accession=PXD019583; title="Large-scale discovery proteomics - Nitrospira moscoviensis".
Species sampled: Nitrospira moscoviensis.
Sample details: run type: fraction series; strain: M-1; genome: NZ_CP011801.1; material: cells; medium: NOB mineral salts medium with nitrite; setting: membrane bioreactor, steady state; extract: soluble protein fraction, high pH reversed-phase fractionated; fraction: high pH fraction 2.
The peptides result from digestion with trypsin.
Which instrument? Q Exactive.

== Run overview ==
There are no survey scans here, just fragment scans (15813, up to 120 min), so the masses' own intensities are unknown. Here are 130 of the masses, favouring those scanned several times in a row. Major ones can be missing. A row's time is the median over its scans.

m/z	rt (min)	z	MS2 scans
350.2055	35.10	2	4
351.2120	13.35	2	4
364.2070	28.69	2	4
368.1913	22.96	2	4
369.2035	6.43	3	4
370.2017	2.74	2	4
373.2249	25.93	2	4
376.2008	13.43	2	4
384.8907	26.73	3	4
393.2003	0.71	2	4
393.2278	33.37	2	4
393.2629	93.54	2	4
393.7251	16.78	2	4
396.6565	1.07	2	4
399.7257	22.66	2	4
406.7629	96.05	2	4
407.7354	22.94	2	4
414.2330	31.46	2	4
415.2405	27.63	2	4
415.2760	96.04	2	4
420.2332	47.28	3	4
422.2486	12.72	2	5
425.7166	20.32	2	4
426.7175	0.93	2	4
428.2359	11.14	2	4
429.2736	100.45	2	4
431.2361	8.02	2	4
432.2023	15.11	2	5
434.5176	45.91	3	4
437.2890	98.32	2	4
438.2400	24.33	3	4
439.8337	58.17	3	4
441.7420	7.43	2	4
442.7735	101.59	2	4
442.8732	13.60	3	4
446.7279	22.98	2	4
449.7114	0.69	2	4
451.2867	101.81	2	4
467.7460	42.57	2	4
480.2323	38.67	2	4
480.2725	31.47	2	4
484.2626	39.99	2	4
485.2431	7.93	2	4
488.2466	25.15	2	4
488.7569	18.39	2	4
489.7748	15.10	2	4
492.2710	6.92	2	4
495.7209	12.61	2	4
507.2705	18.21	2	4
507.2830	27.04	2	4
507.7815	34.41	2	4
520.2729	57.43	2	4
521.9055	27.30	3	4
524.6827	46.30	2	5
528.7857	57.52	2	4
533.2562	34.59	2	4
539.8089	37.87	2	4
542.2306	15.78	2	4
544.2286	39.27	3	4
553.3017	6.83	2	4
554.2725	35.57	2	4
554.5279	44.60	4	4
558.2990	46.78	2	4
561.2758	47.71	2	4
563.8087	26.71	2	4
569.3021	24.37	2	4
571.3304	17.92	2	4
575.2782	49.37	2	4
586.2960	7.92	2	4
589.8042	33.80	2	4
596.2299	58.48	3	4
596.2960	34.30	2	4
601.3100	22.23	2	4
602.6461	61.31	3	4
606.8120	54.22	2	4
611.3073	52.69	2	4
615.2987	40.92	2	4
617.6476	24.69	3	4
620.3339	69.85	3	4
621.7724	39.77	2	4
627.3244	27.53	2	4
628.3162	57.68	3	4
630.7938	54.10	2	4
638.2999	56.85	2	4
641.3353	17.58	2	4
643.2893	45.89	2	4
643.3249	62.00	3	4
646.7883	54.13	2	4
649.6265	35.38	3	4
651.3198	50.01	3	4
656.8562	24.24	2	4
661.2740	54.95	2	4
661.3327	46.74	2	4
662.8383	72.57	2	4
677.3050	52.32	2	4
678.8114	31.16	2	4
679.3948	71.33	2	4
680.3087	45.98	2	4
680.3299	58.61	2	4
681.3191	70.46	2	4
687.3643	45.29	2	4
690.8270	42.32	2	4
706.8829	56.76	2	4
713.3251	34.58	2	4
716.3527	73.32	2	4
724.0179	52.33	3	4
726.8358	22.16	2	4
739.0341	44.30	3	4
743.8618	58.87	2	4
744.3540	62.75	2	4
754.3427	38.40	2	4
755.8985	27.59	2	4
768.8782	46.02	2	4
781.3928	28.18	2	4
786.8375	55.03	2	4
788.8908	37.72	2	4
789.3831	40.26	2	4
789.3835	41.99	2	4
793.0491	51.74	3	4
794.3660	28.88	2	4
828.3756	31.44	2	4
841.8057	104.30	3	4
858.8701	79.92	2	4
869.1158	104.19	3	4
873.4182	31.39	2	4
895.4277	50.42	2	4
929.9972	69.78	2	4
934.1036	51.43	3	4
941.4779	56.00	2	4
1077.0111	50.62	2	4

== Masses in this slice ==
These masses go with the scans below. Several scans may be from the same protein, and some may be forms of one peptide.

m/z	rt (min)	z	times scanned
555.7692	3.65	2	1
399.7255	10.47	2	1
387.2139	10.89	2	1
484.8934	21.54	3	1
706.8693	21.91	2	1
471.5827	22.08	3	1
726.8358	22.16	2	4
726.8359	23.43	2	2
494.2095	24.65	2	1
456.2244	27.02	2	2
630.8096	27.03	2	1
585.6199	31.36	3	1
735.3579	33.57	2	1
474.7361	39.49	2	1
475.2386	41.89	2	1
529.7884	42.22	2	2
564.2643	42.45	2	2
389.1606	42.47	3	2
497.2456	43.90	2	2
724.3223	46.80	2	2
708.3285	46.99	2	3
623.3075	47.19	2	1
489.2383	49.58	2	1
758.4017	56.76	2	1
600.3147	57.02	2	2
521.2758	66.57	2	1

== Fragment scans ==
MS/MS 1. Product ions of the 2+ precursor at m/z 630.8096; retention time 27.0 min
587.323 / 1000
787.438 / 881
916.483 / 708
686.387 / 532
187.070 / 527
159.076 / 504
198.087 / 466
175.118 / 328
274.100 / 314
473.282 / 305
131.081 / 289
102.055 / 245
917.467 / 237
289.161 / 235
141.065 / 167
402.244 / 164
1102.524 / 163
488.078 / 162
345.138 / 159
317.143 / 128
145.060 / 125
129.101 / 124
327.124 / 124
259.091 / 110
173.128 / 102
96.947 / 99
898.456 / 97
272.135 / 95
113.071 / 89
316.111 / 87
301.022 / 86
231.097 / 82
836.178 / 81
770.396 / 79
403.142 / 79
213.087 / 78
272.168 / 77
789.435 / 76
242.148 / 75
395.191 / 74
Call: ASGEETVNALNR
Confidence: confident
Protein: Protein SirB1 N-terminal domain-containing protein (NITMOv2_0469, A0A0K2G7K7)
Peak identities:
* 102.055 = immonium E
* 131.081 = a2
* 141.065 = b2-H2O
* 145.060 = SG internal
* 159.076 = b2
* 175.118 = y1
* 187.070 = GE internal
* 198.087 = b3-H2O
* 213.087 = ET-H2O internal
* 231.097 = ET internal
* 259.091 = EE internal
* 272.135 = y2-NH3
* 274.100 = SGE internal
* 289.161 = y2
* 316.111 = GEE internal
* 317.143 = a4
* 345.138 = b4
* 402.244 = y3
* 403.142 = SGEE internal
* 473.282 = y4
* 587.323 = y5
* 686.387 = y6
* 787.438 = y7
* 916.483 = y8

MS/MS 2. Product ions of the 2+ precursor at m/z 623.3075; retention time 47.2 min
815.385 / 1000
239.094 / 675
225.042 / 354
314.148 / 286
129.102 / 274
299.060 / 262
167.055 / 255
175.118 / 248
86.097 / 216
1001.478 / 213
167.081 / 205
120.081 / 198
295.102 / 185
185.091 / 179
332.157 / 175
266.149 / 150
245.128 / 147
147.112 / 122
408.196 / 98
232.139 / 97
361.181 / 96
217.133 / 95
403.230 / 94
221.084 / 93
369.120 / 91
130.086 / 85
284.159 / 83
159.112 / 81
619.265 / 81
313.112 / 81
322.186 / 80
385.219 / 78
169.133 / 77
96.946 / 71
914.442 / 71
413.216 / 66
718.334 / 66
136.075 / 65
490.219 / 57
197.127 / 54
Call: FPSVPVEEEGR
Confidence: confident
Protein: DUF1722 domain-containing protein (NITMOv2_0145, A0A0K2G6M9)
Peak identities:
* 120.081 = immonium F
* 167.081 = PS-H2O internal
* 169.133 = VP-CO internal
* 175.118 = y1
* 185.091 = PS internal
* 197.127 = VP internal
* 217.133 = a2
* 232.139 = y2
* 245.128 = b2
* 266.149 = PSV-H2O internal
* 284.159 = PSV internal
* 314.148 = b3-H2O
* 332.157 = b3
* 361.181 = y3
* 408.196 = y7++
* 413.216 = b4-H2O
* 490.219 = y4
* 619.265 = y5
* 718.334 = y6
* 815.385 = y7
* 914.442 = y8
* 1001.478 = y9

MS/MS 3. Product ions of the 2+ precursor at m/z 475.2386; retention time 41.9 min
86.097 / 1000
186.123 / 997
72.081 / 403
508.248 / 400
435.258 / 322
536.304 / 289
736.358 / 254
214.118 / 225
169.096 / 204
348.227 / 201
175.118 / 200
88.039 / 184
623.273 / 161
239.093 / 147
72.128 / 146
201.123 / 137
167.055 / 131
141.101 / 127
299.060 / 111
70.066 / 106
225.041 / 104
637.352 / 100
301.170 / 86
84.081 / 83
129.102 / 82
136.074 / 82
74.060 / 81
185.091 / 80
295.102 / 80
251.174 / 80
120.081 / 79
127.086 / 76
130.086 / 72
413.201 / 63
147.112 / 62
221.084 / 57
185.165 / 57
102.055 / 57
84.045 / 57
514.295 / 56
Call: NVIDFGER
Confidence: fairly confident
Protein: OmpA/MotB domain protein (NITMOv2_3346, A0A0K2GFK3)
Peak identities:
* 72.081 = immonium V
* 84.045 = immonium E-H2O
* 86.097 = immonium L/I
* 88.039 = immonium D
* 102.055 = immonium E
* 120.081 = immonium F
* 175.118 = y1
* 186.123 = a2
* 214.118 = b2
* 508.248 = y4
* 623.273 = y5
* 736.358 = y6

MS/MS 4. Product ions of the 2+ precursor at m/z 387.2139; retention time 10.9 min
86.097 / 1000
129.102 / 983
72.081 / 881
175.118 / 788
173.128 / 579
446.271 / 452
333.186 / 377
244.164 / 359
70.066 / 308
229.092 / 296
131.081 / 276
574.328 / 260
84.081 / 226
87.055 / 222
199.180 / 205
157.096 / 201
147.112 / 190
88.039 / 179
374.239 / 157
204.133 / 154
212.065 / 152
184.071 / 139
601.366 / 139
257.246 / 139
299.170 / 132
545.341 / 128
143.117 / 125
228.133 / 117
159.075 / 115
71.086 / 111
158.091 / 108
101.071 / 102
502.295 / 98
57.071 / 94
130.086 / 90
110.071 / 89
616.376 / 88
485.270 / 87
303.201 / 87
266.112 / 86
Call: NNVLGTR
Confidence: fairly confident
Protein: Putative polysaccharide biosynthesis protein EpsC (epsC, A0A0K2GFY8)
Peak identities:
* 72.081 = immonium V
* 86.097 = immonium L/I
* 87.055 = a1
* 131.081 = GT-CO internal
* 158.091 = y1-NH3
* 159.075 = GT internal
* 175.118 = y1
* 212.065 = b2-NH3
* 229.092 = b2
* 333.186 = y3
* 446.271 = y4
* 545.341 = y5

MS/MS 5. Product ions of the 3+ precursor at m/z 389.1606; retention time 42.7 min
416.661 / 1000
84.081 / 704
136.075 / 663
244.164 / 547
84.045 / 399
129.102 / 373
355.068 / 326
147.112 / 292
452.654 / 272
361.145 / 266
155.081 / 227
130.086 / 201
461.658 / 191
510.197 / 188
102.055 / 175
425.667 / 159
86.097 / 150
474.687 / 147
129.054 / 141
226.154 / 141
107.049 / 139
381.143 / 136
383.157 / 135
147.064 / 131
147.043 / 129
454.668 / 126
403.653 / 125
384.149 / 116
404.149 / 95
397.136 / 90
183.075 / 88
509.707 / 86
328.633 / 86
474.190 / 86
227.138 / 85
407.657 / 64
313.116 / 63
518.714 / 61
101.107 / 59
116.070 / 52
Call: EAYELYDPK with a calcium ion in place of two protons (+37.947 Da); the site is not settled
Confidence: fairly confident
Protein: Alginate export domain-containing protein (NITMOv2_4425, A0A0K2GIM6)
Peak identities:
* 84.045 = immonium E-H2O
* 84.081 = immonium K-NH3
* 86.097 = immonium L/I
* 101.107 = immonium K
* 102.055 = a1
* 129.102 = y1-H2O
* 130.086 = y1-NH3
* 136.075 = immonium Y
* 147.112 = y1
* 183.075 = b2-H2O
* 226.154 = y2-H2O
* 227.138 = y2-NH3
* 244.164 = y2
* 328.633 = y5-NH3++
* 383.157 = parent-H2O+++
* 397.136 = y3
* 474.190 = y7-H2O++
* 474.687 = y7-NH3++
* 509.707 = y8-H2O++
* 510.197 = y8-NH3++
* 518.714 = y8++

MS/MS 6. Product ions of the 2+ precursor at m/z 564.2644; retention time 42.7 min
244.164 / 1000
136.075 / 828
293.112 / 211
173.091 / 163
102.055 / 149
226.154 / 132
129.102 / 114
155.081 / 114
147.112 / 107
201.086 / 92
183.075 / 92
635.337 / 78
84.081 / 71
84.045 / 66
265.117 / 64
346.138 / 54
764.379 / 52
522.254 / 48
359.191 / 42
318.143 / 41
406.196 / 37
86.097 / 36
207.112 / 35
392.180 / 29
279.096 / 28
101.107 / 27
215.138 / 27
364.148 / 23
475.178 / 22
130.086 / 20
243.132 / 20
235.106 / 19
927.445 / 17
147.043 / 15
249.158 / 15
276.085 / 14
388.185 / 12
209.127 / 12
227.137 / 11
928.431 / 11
Against scan 5, this peptide measures about 37.95 Da lighter. Shared peaks include that scan's y1 and y2. Shifted by that mass: scan 5's y3 to 359.191.
Call: EAYELYDPK
Confidence: confident
Protein: Alginate export domain-containing protein (NITMOv2_4425, A0A0K2GIM6)
Peak identities:
* 84.045 = immonium E-H2O
* 84.081 = immonium K-NH3
* 86.097 = immonium L/I
* 101.107 = immonium K
* 102.055 = a1
* 129.102 = y1-H2O
* 130.086 = y1-NH3
* 136.075 = immonium Y
* 147.112 = y1
* 173.091 = a2
* 183.075 = b2-H2O
* 201.086 = b2
* 207.112 = AY-CO internal
* 215.138 = EL-CO internal
* 226.154 = y2-H2O
* 227.137 = y2-NH3
* 235.106 = AY internal
* 243.132 = EL internal
* 244.164 = y2
* 265.117 = YE-CO internal
* 279.096 = YD internal
* 293.112 = YE internal
* 346.138 = b3-H2O
* 359.191 = y3
* 364.148 = b3
* 388.185 = YEL-H2O internal
* 392.180 = LYD internal
* 406.196 = YEL internal
* 475.178 = b4-H2O
* 522.254 = y4
* 635.337 = y5
* 764.379 = y6
* 927.445 = y7

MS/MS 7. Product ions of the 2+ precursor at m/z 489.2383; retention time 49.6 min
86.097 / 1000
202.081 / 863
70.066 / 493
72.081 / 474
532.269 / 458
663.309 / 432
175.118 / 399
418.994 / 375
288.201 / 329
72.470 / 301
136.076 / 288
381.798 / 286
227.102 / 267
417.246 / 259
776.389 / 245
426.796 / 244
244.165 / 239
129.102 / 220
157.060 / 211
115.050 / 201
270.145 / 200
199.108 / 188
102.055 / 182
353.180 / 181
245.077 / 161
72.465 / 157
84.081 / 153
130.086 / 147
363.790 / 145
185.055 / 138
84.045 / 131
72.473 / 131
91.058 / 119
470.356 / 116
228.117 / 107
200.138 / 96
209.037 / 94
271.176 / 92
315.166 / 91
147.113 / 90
Call: SNLMDELR
Confidence: confident
Protein: Signal recognition particle receptor FtsY (ftsY, A0A0K2GIP2)
Peak identities:
* 84.045 = immonium E-H2O
* 86.097 = immonium L/I
* 102.055 = immonium E
* 175.118 = y1
* 185.055 = b2-NH3
* 202.081 = b2
* 245.077 = DE internal
* 271.176 = y2-NH3
* 288.201 = y2
* 315.166 = b3
* 417.246 = y3
* 532.269 = y4
* 663.309 = y5
* 776.389 = y6

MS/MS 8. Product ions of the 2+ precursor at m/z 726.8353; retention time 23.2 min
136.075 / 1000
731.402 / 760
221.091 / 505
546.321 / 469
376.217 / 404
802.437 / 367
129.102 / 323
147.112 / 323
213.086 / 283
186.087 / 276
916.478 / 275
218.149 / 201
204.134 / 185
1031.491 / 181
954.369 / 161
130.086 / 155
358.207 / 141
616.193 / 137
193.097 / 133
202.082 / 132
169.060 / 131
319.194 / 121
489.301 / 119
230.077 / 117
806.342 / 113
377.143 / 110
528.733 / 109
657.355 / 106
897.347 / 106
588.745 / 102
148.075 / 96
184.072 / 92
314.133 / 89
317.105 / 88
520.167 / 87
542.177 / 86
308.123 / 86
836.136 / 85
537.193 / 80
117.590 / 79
Call: YGSNDNAGQGLGTAK
Confidence: confident
Protein: Alginate export domain-containing protein (NITMOv2_4425, A0A0K2GIM6)
Peak identities:
* 129.102 = y1-H2O
* 130.086 = y1-NH3
* 136.075 = immonium Y
* 147.112 = y1
* 184.072 = SN-H2O internal
* 186.087 = NA internal
* 193.097 = a2
* 202.082 = SN internal
* 218.149 = y2
* 221.091 = b2
* 230.077 = ND internal
* 308.123 = b3
* 317.105 = SND internal
* 319.194 = y3
* 358.207 = y4-H2O
* 376.217 = y4
* 489.301 = y5
* 520.167 = b5-NH3
* 537.193 = b5
* 546.321 = y6
* 657.355 = y7-NH3
* 731.402 = y8
* 802.437 = y9
* 916.478 = y10

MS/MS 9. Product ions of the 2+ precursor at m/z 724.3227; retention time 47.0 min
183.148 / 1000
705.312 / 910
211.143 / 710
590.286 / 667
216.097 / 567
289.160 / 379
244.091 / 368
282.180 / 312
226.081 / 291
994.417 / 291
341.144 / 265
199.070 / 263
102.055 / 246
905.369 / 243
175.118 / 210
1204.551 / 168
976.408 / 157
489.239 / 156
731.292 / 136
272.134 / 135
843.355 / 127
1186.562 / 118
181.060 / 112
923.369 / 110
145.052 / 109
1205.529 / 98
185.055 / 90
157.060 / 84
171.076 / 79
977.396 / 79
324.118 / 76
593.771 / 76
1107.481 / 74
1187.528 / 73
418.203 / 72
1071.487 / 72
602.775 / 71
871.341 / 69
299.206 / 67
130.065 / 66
Call: NEPLAW[Dioxidation]DTAENR
Confidence: fairly confident
Protein: Lipoprotein (NITMOv2_3178, A0A0K2GG27)
Peak identities:
* 102.055 = immonium E
* 175.118 = y1
* 183.148 = PL-CO internal
* 211.143 = PL internal
* 216.097 = a2
* 226.081 = b2-H2O
* 244.091 = b2
* 272.134 = y2-NH3
* 282.180 = PLA internal
* 289.160 = y2
* 324.118 = b3-NH3
* 341.144 = b3
* 418.203 = y3
* 489.239 = y4
* 590.286 = y5
* 593.771 = y10-H2O++
* 602.775 = y10++
* 705.312 = y6
* 905.369 = y7-H2O
* 976.408 = y8-H2O
* 977.396 = y8-NH3
* 994.417 = y8
* 1187.528 = y10-NH3
* 1204.551 = y10

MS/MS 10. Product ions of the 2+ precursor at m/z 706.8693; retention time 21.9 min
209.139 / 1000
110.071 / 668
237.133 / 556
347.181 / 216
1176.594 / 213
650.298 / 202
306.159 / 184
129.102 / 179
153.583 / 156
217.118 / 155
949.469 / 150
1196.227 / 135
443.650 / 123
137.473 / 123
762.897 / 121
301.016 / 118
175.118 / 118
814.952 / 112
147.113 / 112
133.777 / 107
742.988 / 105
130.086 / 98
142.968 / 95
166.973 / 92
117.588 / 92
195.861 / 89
Call: HVQVTVVTESGEK
Confidence: fairly confident
Protein: Gamma-glutamylcyclotransferase (NITMOv2_1740, A0A0K2GB37)
Peak identities:
* 110.071 = immonium H
* 129.102 = y1-H2O
* 130.086 = y1-NH3
* 147.113 = y1
* 209.139 = a2
* 237.133 = b2
* 347.181 = b3-H2O
* 650.298 = y6
* 949.469 = y9
* 1176.594 = y11

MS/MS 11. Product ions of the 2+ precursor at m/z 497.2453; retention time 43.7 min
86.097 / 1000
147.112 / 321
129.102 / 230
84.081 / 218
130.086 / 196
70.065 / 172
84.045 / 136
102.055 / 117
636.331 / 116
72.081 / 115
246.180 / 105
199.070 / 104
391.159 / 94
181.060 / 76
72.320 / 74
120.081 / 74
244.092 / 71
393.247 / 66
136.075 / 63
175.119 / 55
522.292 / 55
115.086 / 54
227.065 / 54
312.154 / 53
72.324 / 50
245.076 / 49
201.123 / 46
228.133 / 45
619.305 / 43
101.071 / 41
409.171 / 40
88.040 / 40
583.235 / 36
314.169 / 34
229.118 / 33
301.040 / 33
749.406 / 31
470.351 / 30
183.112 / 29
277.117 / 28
Call: EDLNEFVK
Confidence: confident
Protein: site-specific DNA-methyltransferase (adenine-specific) (NITMOv2_1889, A0A0K2GBR2)
Peak identities:
* 72.081 = immonium V
* 84.045 = immonium E-H2O
* 84.081 = immonium K-NH3
* 86.097 = immonium L/I
* 88.040 = immonium D
* 102.055 = a1
* 120.081 = immonium F
* 129.102 = y1-H2O
* 130.086 = y1-NH3
* 147.112 = y1
* 201.123 = DL-CO internal
* 227.065 = b2-H2O
* 228.133 = LN internal
* 229.118 = DL internal
* 244.092 = NE internal
* 245.076 = b2
* 246.180 = y2
* 277.117 = EF internal
* 391.159 = NEF internal
* 393.247 = y3
* 522.292 = y4
* 583.235 = b5-H2O
* 619.305 = y5-NH3
* 636.331 = y5
* 749.406 = y6

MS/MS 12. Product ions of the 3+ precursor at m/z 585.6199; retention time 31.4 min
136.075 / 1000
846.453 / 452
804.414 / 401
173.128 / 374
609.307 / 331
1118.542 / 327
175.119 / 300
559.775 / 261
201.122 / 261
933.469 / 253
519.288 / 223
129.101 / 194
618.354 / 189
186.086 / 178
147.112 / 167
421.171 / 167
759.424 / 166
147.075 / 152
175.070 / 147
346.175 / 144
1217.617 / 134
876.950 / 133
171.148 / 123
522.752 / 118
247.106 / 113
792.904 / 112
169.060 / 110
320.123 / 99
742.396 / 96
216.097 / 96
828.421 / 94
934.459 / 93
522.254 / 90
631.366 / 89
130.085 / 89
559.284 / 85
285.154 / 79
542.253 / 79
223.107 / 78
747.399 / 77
Call: SSYTVVGQEGEVSKER
Confidence: confident
Protein: site-specific DNA-methyltransferase (adenine-specific) (NITMOv2_1889, A0A0K2GBR2)
Peak identities:
* 136.075 = immonium Y
* 147.075 = a2
* 173.128 = TV-CO internal
* 175.070 = b2
* 175.119 = y1
* 186.086 = GQ internal
* 201.122 = TV internal
* 285.154 = VGQ internal
* 320.123 = b3-H2O
* 421.171 = b4-H2O
* 519.288 = y4
* 522.254 = y9-H2O++
* 522.752 = y9-NH3++
* 559.775 = y10++
* 609.307 = y11++
* 618.354 = y5
* 747.399 = y6
* 804.414 = y7
* 933.469 = y8
* 1118.542 = y10
* 1217.617 = y11

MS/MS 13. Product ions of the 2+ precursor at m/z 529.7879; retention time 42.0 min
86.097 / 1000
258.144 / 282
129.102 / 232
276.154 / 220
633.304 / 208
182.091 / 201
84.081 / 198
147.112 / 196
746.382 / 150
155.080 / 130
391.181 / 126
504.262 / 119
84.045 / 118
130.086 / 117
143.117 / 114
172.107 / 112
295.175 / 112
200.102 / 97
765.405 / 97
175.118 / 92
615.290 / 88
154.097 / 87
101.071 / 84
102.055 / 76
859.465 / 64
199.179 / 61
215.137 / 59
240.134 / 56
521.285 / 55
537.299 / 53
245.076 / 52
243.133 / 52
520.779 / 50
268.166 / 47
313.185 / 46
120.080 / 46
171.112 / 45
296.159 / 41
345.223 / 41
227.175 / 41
Call: QALIELDEK
Confidence: confident
Protein: Putative Outer membrane chaperone Skp (Modular protein) (NITMOv2_3539, A0A0K2GG71)
Peak identities:
* 84.045 = immonium E-H2O
* 84.081 = immonium K-NH3
* 86.097 = immonium L/I
* 101.071 = a1
* 102.055 = immonium E
* 129.102 = y1-H2O
* 130.086 = y1-NH3
* 147.112 = y1
* 172.107 = a2
* 182.091 = b2-H2O
* 199.179 = LI-CO internal
* 200.102 = b2
* 215.137 = IE-CO internal
* 227.175 = LI internal
* 243.133 = IE internal
* 245.076 = DE internal
* 258.144 = y2-H2O
* 276.154 = y2
* 295.175 = b3-H2O
* 296.159 = b3-NH3
* 313.185 = b3
* 391.181 = y3
* 504.262 = y4
* 520.779 = parent-H2O++
* 521.285 = parent-H2O++ iso1
* 537.299 = b5-H2O
* 615.290 = y5-H2O
* 633.304 = y5
* 746.382 = y6
* 765.405 = b7-H2O
* 859.465 = y7

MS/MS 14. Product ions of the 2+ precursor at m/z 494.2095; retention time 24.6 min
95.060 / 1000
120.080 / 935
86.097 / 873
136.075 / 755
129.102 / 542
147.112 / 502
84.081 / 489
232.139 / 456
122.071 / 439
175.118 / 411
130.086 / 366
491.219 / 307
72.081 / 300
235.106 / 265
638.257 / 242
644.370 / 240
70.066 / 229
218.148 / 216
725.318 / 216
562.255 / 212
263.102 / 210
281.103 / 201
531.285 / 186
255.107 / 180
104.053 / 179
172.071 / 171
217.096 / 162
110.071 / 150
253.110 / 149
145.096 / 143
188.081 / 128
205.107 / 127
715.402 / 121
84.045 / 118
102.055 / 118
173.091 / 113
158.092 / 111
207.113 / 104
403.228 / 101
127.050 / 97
Call: FDYASGDGR
Confidence: confident
Protein: Alginate export domain-containing protein (NITMOv2_4425, A0A0K2GIM6)
Peak identities:
* 120.080 = immonium F
* 136.075 = immonium Y
* 158.092 = y1-NH3
* 175.118 = y1
* 232.139 = y2
* 235.106 = a2
* 263.102 = b2
* 491.219 = y5
* 562.255 = y6
* 725.318 = y7

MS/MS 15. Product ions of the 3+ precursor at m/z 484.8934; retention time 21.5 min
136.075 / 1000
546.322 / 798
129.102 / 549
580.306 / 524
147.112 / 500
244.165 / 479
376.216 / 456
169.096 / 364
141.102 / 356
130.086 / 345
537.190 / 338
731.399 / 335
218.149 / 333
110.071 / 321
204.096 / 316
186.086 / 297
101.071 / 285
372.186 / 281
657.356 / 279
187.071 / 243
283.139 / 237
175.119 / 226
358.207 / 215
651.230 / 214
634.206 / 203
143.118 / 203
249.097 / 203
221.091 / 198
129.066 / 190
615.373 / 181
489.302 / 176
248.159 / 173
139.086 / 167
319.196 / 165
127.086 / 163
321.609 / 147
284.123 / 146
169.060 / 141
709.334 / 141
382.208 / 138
Same neutral mass as scan 8, in a different charge state, but 2 min earlier. Recurring here: scan 8's b5, y1, y2, y3, y4, y5, y6 and y8.
Call: YGSNDNAGQGLGTAK
Confidence: confident
Protein: Alginate export domain-containing protein (NITMOv2_4425, A0A0K2GIM6)
Peak identities:
* 101.071 = immonium Q
* 129.066 = AG internal
* 129.102 = y1-H2O
* 130.086 = y1-NH3
* 136.075 = immonium Y
* 147.112 = y1
* 186.086 = NA internal
* 218.149 = y2
* 221.091 = b2
* 319.196 = y3
* 358.207 = y4-H2O
* 376.216 = y4
* 489.302 = y5
* 537.190 = b5
* 546.322 = y6
* 634.206 = b6-NH3
* 651.230 = b6
* 657.356 = y7-NH3
* 731.399 = y8

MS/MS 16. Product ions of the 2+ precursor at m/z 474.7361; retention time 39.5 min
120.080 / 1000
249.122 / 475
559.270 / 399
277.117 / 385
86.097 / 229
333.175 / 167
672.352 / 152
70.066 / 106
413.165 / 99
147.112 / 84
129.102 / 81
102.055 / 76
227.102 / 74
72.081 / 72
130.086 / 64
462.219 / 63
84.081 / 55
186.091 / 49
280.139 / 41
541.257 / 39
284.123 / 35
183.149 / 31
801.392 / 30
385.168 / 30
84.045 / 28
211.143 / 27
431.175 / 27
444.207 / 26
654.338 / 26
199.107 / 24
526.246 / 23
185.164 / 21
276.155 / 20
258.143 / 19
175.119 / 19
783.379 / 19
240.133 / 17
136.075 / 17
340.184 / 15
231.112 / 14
Call: FELPEGEK
Confidence: confident
Protein: Alginate export domain-containing protein (NITMOv2_4425, A0A0K2GIM6)
Peak identities:
* 70.066 = immonium P
* 84.045 = immonium E-H2O
* 84.081 = immonium K-NH3
* 86.097 = immonium L/I
* 102.055 = immonium E
* 120.080 = immonium F
* 129.102 = y1-H2O
* 130.086 = y1-NH3
* 147.112 = y1
* 183.149 = LP-CO internal
* 199.107 = PE-CO internal
* 211.143 = LP internal
* 227.102 = PE internal
* 249.122 = a2
* 258.143 = y2-H2O
* 276.155 = y2
* 277.117 = b2
* 280.139 = y5++
* 284.123 = PEG internal
* 333.175 = y3
* 340.184 = ELP internal
* 413.165 = PEGE internal
* 444.207 = y4-H2O
* 462.219 = y4
* 541.257 = y5-H2O
* 559.270 = y5
* 654.338 = y6-H2O
* 672.352 = y6
* 783.379 = y7-H2O
* 801.392 = y7

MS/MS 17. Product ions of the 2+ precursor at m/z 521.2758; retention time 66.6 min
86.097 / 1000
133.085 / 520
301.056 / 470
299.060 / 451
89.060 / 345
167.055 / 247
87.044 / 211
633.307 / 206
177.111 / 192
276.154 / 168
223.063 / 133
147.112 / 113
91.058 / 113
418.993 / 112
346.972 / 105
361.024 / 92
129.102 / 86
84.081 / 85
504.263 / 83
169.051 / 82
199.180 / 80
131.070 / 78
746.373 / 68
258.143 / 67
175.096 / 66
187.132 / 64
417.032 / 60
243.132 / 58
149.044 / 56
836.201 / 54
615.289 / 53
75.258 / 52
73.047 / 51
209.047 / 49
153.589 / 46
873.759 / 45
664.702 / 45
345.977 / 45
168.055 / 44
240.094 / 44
Compared with scan 13, this peptide measures about 17.02 Da lighter. Shared peaks include that scan's y1, y2, y4 and y5.
Call: [Gln->pyro-Glu]-QALIELDEK
Confidence: confident
Protein: Putative Outer membrane chaperone Skp (Modular protein) (NITMOv2_3539, A0A0K2GG71)
Peak identities:
* 84.081 = immonium K-NH3
* 86.097 = immonium L/I
* 129.102 = y1-H2O
* 147.112 = y1
* 258.143 = y2-H2O
* 276.154 = y2
* 504.263 = y4
* 615.289 = y5-H2O
* 633.307 = y5

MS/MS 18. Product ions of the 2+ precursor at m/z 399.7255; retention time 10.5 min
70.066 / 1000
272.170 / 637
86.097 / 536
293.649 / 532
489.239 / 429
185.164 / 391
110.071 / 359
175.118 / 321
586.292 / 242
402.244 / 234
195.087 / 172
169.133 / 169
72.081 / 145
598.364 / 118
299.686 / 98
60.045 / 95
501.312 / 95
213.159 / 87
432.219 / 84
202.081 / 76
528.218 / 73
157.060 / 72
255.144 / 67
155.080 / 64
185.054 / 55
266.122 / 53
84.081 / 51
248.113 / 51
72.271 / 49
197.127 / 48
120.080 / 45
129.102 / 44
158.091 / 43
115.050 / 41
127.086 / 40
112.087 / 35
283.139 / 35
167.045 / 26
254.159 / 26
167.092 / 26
Call: IVPGGAER
Confidence: confident
Protein: 2-C-methyl-D-erythritol 4-phosphate cytidylyltransferase (ispD, A0A0K2GGX3)
Peak identities:
* 70.066 = immonium P
* 72.081 = immonium V
* 86.097 = immonium L/I
* 112.087 = immonium R-NH3
* 115.050 = GG internal
* 127.086 = PG-CO internal
* 155.080 = PG internal
* 158.091 = y1-NH3
* 169.133 = VP-CO internal
* 175.118 = y1
* 185.164 = a2
* 197.127 = VP internal
* 213.159 = b2
* 283.139 = PGGA internal
* 293.649 = y6++
* 432.219 = y4
* 489.239 = y5
* 586.292 = y6

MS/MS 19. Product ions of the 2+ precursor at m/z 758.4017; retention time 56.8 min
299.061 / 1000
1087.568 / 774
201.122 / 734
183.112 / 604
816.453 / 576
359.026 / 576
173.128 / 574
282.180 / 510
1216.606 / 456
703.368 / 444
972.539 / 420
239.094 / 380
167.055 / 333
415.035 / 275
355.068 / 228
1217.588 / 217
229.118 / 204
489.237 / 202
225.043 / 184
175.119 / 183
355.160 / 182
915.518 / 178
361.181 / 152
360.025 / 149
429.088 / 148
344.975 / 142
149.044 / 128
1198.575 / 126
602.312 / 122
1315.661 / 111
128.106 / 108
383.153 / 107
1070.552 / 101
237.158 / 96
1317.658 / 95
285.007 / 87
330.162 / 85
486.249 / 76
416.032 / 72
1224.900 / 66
Call: VTVEN[Deamidated]GVLTLQGER
Confidence: confident
Protein: Heat shock protein, Hsp20 family (NITMOv2_2089, A0A0K2GC20)
Peak identities:
* 173.128 = a2
* 175.119 = y1
* 183.112 = b2-H2O
* 201.122 = b2
* 229.118 = VE internal
* 282.180 = b3-H2O
* 330.162 = TVE internal
* 361.181 = y3
* 489.237 = y4
* 703.368 = y6
* 816.453 = y7
* 915.518 = y8
* 972.539 = y9
* 1087.568 = y10
* 1216.606 = y11

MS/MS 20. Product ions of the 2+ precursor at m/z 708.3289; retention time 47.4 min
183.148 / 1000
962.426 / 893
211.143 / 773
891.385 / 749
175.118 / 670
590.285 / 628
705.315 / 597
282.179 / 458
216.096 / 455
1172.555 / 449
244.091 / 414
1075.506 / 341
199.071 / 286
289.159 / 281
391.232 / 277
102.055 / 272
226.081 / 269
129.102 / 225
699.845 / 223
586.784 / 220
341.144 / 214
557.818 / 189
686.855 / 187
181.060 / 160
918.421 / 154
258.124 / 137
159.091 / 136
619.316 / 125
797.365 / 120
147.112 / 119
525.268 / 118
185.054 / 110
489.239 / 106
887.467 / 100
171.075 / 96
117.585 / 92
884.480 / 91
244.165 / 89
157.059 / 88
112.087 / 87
Relative to scan 9, this peptide measures about 31.99 Da lighter. Recurring here: that scan's b2, b3, y1, y2, y4, y5 and y6. Shifted by that mass, divided by the ion's charge: scan 9's y8 to 962.426, y10 to 1172.555, y10++ to 586.784.
Call: NEPLAWDTAENR
Confidence: confident
Protein: Lipoprotein (NITMOv2_3178, A0A0K2GG27)
Peak identities:
* 102.055 = immonium E
* 112.087 = immonium R-NH3
* 159.091 = immonium W
* 175.118 = y1
* 183.148 = PL-CO internal
* 211.143 = PL internal
* 216.096 = a2
* 226.081 = b2-H2O
* 244.091 = b2
* 258.124 = AW internal
* 282.179 = PLA internal
* 289.159 = y2
* 341.144 = b3
* 489.239 = y4
* 525.268 = b5
* 586.784 = y10++
* 590.285 = y5
* 705.315 = y6
* 891.385 = y7
* 962.426 = y8
* 1075.506 = y9
* 1172.555 = y10

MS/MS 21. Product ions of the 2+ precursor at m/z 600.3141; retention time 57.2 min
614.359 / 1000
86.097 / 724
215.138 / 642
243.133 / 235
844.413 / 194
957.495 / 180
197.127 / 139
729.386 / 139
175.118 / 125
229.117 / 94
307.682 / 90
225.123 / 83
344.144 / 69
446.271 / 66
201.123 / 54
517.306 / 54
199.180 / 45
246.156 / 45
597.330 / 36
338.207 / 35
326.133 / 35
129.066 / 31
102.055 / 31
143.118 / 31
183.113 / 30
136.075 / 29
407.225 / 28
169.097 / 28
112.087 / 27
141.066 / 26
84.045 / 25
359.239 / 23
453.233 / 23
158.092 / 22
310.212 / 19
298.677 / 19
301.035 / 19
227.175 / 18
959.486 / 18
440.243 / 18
Call: ELLDDPASLAR
Confidence: confident
Protein: Putative polysaccharide biosynthesis protein EpsC (epsC, A0A0K2GFY8)
Peak identities:
* 84.045 = immonium E-H2O
* 86.097 = immonium L/I
* 102.055 = a1
* 112.087 = immonium R-NH3
* 158.092 = y1-NH3
* 169.097 = PA internal
* 175.118 = y1
* 183.113 = SL-H2O internal
* 199.180 = LL-CO internal
* 201.123 = SL internal
* 215.138 = a2
* 225.123 = b2-H2O
* 227.175 = LL internal
* 229.117 = LD internal
* 243.133 = b2
* 246.156 = y2
* 298.677 = y6-H2O++
* 307.682 = y6++
* 338.207 = b3-H2O
* 344.144 = LDD internal
* 359.239 = y3
* 446.271 = y4
* 453.233 = b4-H2O
* 517.306 = y5
* 597.330 = y6-NH3
* 614.359 = y6
* 729.386 = y7
* 844.413 = y8
* 957.495 = y9

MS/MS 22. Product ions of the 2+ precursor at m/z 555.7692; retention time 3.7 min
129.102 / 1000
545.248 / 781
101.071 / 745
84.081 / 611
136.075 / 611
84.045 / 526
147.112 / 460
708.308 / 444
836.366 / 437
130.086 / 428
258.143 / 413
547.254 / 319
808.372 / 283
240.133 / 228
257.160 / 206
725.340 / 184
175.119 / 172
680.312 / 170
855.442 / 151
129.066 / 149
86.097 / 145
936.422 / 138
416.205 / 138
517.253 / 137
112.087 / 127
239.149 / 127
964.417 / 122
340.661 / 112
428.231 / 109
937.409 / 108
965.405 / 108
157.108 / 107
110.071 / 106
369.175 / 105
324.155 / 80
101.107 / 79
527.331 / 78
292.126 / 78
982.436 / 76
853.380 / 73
Call: RMQEYQQK
Confidence: confident
Protein: Putative Outer membrane chaperone Skp (Modular protein) (NITMOv2_3539, A0A0K2GG71)
Peak identities:
* 84.045 = immonium E-H2O
* 84.081 = immonium K-NH3
* 101.071 = immonium Q
* 101.107 = immonium K
* 112.087 = immonium R-NH3
* 129.102 = y1-H2O
* 130.086 = y1-NH3
* 136.075 = immonium Y
* 147.112 = y1
* 257.160 = y2-H2O
* 258.143 = y2-NH3
* 292.126 = YQ internal
* 416.205 = b3
* 517.253 = a4
* 545.248 = b4
* 547.254 = parent-NH3++
* 680.312 = a5
* 708.308 = b5
* 808.372 = a6
* 836.366 = b6
* 936.422 = y7-H2O
* 937.409 = y7-NH3
* 964.417 = b7

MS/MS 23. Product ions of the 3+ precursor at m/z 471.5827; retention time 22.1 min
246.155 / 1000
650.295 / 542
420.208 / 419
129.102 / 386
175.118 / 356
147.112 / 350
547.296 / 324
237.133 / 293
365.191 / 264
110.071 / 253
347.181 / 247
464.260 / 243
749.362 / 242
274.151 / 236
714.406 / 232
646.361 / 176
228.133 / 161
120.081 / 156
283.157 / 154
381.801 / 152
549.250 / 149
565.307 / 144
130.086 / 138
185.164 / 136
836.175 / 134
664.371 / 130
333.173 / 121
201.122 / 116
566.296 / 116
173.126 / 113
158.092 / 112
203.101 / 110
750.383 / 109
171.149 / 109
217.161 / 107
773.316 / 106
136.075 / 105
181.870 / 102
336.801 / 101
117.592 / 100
The same neutral mass as scan 10, in a different charge state and at about the same time. Shared peaks include scan 10's b2, y1 and y6.
Call: HVQVTVVTESGEK
Confidence: confident
Protein: Gamma-glutamylcyclotransferase (NITMOv2_1740, A0A0K2GB37)
Peak identities:
* 110.071 = immonium H
* 129.102 = y1-H2O
* 130.086 = y1-NH3
* 147.112 = y1
* 173.126 = VT-CO internal
* 201.122 = VT internal
* 228.133 = VQ internal
* 237.133 = b2
* 274.151 = b5-H2O++
* 283.157 = b5++
* 333.173 = y3
* 347.181 = b3-H2O
* 365.191 = b3
* 420.208 = y4
* 464.260 = b4
* 547.296 = b5-H2O
* 549.250 = y5
* 565.307 = b5
* 646.361 = b6-H2O
* 650.295 = y6
* 664.371 = b6
* 749.362 = y7

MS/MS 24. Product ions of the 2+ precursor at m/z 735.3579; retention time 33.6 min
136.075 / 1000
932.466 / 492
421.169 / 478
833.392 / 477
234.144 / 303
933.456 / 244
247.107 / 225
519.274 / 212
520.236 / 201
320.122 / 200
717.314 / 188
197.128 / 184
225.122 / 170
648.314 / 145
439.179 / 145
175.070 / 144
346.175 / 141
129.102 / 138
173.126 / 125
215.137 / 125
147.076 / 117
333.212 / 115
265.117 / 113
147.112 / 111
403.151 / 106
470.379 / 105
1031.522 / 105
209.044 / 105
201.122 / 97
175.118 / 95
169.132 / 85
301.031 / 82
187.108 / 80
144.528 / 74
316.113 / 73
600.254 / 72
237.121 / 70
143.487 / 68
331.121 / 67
Relative to scan 12, the neutral mass is about 285.14 Da lighter. Shared peaks include that scan's b2. Shifted by that mass: that scan's y5 to 333.212 (y3 here), y7 to 519.274 (y5 here), y10 to 833.392 (y8 here), y11 to 932.466 (y9 here).
Call: SSYTVVGQEGEVSK
Confidence: confident
Protein: site-specific DNA-methyltransferase (adenine-specific) (NITMOv2_1889, A0A0K2GBR2)
Peak identities:
* 129.102 = y1-H2O
* 136.075 = immonium Y
* 147.076 = a2
* 147.112 = y1
* 173.126 = TV-CO internal
* 175.070 = b2
* 187.108 = VS internal
* 201.122 = TV internal
* 234.144 = y2
* 237.121 = YT-CO internal
* 247.107 = YT-H2O internal
* 265.117 = YT internal
* 316.113 = EGE internal
* 320.122 = b3-H2O
* 333.212 = y3
* 421.169 = b4-H2O
* 439.179 = b4
* 519.274 = y5
* 520.236 = b5-H2O
* 648.314 = y6
* 833.392 = y8
* 932.466 = y9
* 1031.522 = y10

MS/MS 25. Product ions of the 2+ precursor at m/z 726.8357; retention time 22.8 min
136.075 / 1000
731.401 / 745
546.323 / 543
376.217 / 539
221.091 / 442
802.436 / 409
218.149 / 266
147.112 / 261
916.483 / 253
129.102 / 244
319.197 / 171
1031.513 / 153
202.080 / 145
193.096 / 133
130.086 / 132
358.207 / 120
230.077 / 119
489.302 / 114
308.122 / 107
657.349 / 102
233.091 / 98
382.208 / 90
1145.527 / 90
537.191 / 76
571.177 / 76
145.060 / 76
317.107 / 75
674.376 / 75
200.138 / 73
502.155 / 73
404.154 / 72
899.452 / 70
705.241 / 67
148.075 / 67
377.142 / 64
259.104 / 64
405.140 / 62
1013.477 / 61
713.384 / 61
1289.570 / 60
The same precursor as scan 8 and at about the same time. The peaks in common include scan 8's y2, y3, y4, y5, y6, y8, y9 and y10.
Call: YGSNDNAGQGLGTAK
Confidence: confident
Protein: Alginate export domain-containing protein (NITMOv2_4425, A0A0K2GIM6)
Peak identities:
* 129.102 = y1-H2O
* 130.086 = y1-NH3
* 136.075 = immonium Y
* 145.060 = GS internal
* 147.112 = y1
* 193.096 = a2
* 200.138 = y2-H2O
* 202.080 = SN internal
* 218.149 = y2
* 221.091 = b2
* 230.077 = ND internal
* 259.104 = GSN internal
* 308.122 = b3
* 317.107 = SND internal
* 319.197 = y3
* 358.207 = y4-H2O
* 376.217 = y4
* 404.154 = b4-H2O
* 405.140 = b4-NH3
* 489.302 = y5
* 537.191 = b5
* 546.323 = y6
* 657.349 = y7-NH3
* 674.376 = y7
* 705.241 = b7-NH3
* 713.384 = y8-H2O
* 731.401 = y8
* 802.436 = y9
* 899.452 = y10-NH3
* 916.483 = y10
* 1031.513 = y11

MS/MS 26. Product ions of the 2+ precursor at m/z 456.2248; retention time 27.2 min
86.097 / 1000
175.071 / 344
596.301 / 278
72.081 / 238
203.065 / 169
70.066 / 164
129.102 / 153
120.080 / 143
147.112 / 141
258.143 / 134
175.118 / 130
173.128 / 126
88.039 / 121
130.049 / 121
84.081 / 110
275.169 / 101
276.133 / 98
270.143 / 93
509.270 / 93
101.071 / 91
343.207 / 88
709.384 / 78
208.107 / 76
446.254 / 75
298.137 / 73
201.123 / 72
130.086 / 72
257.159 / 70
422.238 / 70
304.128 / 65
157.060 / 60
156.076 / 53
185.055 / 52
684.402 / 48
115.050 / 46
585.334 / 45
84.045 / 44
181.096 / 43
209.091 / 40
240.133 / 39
Call: DSLSSFQK
Confidence: confident
Protein: Putative Outer membrane chaperone Skp (Modular protein) (NITMOv2_3539, A0A0K2GG71)
Peak identities:
* 84.045 = immonium Q-NH3
* 84.081 = immonium K-NH3
* 86.097 = immonium L/I
* 88.039 = a1
* 101.071 = immonium Q
* 120.080 = immonium F
* 129.102 = y1-H2O
* 130.086 = y1-NH3
* 147.112 = y1
* 173.128 = SL-CO internal
* 175.071 = a2
* 185.055 = b2-H2O
* 201.123 = SL internal
* 203.065 = b2
* 257.159 = y2-H2O
* 258.143 = y2-NH3
* 275.169 = y2
* 276.133 = FQ internal
* 298.137 = b3-H2O
* 422.238 = y3
* 509.270 = y4
* 596.301 = y5
* 709.384 = y6

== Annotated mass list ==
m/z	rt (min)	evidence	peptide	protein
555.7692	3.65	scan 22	RMQEYQQK	Putative Outer membrane chaperone Skp (Modular protein) (A0A0K2GG71)
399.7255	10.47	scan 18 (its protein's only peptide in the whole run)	IVPGGAER	ispD (rests on one peptide)
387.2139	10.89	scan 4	NNVLGTR	epsC
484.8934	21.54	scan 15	YGSNDNAGQGLGTAK	Alginate export domain-containing protein (A0A0K2GIM6)
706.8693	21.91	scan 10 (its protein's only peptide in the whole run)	HVQVTVVTESGEK	Gamma-glutamylcyclotransferase (A0A0K2GB37) (rests on one peptide)
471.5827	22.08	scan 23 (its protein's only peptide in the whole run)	HVQVTVVTESGEK	Gamma-glutamylcyclotransferase (A0A0K2GB37) (rests on one peptide)
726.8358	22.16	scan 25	YGSNDNAGQGLGTAK	Alginate export domain-containing protein (A0A0K2GIM6)
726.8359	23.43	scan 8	YGSNDNAGQGLGTAK	Alginate export domain-containing protein (A0A0K2GIM6)
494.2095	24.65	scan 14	FDYASGDGR	Alginate export domain-containing protein (A0A0K2GIM6)
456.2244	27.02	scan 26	DSLSSFQK	Putative Outer membrane chaperone Skp (Modular protein) (A0A0K2GG71)
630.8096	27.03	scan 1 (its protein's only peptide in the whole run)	ASGEETVNALNR	Protein SirB1 N-terminal domain-containing protein (A0A0K2G7K7) (rests on one peptide)
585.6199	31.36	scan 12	SSYTVVGQEGEVSKER	site-specific DNA-methyltransferase (adenine-specific) (A0A0K2GBR2)
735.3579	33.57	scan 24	SSYTVVGQEGEVSK	site-specific DNA-methyltransferase (adenine-specific) (A0A0K2GBR2)
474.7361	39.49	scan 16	FELPEGEK	Alginate export domain-containing protein (A0A0K2GIM6)
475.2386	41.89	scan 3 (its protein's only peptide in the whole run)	NVIDFGER	OmpA/MotB domain protein (A0A0K2GFK3) (rests on one peptide)
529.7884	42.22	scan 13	QALIELDEK	Putative Outer membrane chaperone Skp (Modular protein) (A0A0K2GG71)
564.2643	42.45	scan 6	EAYELYDPK	Alginate export domain-containing protein (A0A0K2GIM6)
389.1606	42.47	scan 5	EAYELYDPK with a calcium ion in place of two protons (+37.947 Da) (unlocalised)	Alginate export domain-containing protein (A0A0K2GIM6)
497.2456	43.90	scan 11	EDLNEFVK	site-specific DNA-methyltransferase (adenine-specific) (A0A0K2GBR2)
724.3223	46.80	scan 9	NEPLAW[Dioxidation]DTAENR	Lipoprotein (A0A0K2GG27)
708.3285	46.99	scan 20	NEPLAWDTAENR	Lipoprotein (A0A0K2GG27)
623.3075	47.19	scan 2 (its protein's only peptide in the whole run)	FPSVPVEEEGR	DUF1722 domain-containing protein (A0A0K2G6M9) (rests on one peptide)
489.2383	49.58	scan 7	SNLMDELR	ftsY
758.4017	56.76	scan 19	VTVEN[Deamidated]GVLTLQGER	Heat shock protein, Hsp20 family (A0A0K2GC20)
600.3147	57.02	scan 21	ELLDDPASLAR	epsC
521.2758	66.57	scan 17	[Gln->pyro-Glu]-QALIELDEK	Putative Outer membrane chaperone Skp (Modular protein) (A0A0K2GG71)

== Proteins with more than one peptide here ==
- Scans 4 and 21: 2 peptides of Putative polysaccharide biosynthesis protein EpsC (epsC, A0A0K2GFY8). These scans cover residues 261-271 and 400-406 of its 633 residues.
- Scans 5, 6, 8, 14, 15, 16 and 25: 4 peptides of Alginate export domain-containing protein (NITMOv2_4425, A0A0K2GIM6). These scans cover residues 37-44, 59-67, 323-337 and 414-422 of its 568 residues.
- Scans 11, 12 and 24: 3 peptides of site-specific DNA-methyltransferase (adenine-specific) (NITMOv2_1889, A0A0K2GBR2). These scans cover residues 268-283 and 402-409 of its 501 residues.
- Scans 13, 17, 22 and 26: 3 peptides of Putative Outer membrane chaperone Skp (Modular protein) (NITMOv2_3539, A0A0K2GG71). These scans cover residues 111-118, 121-129 and 160-167 of its 237 residues.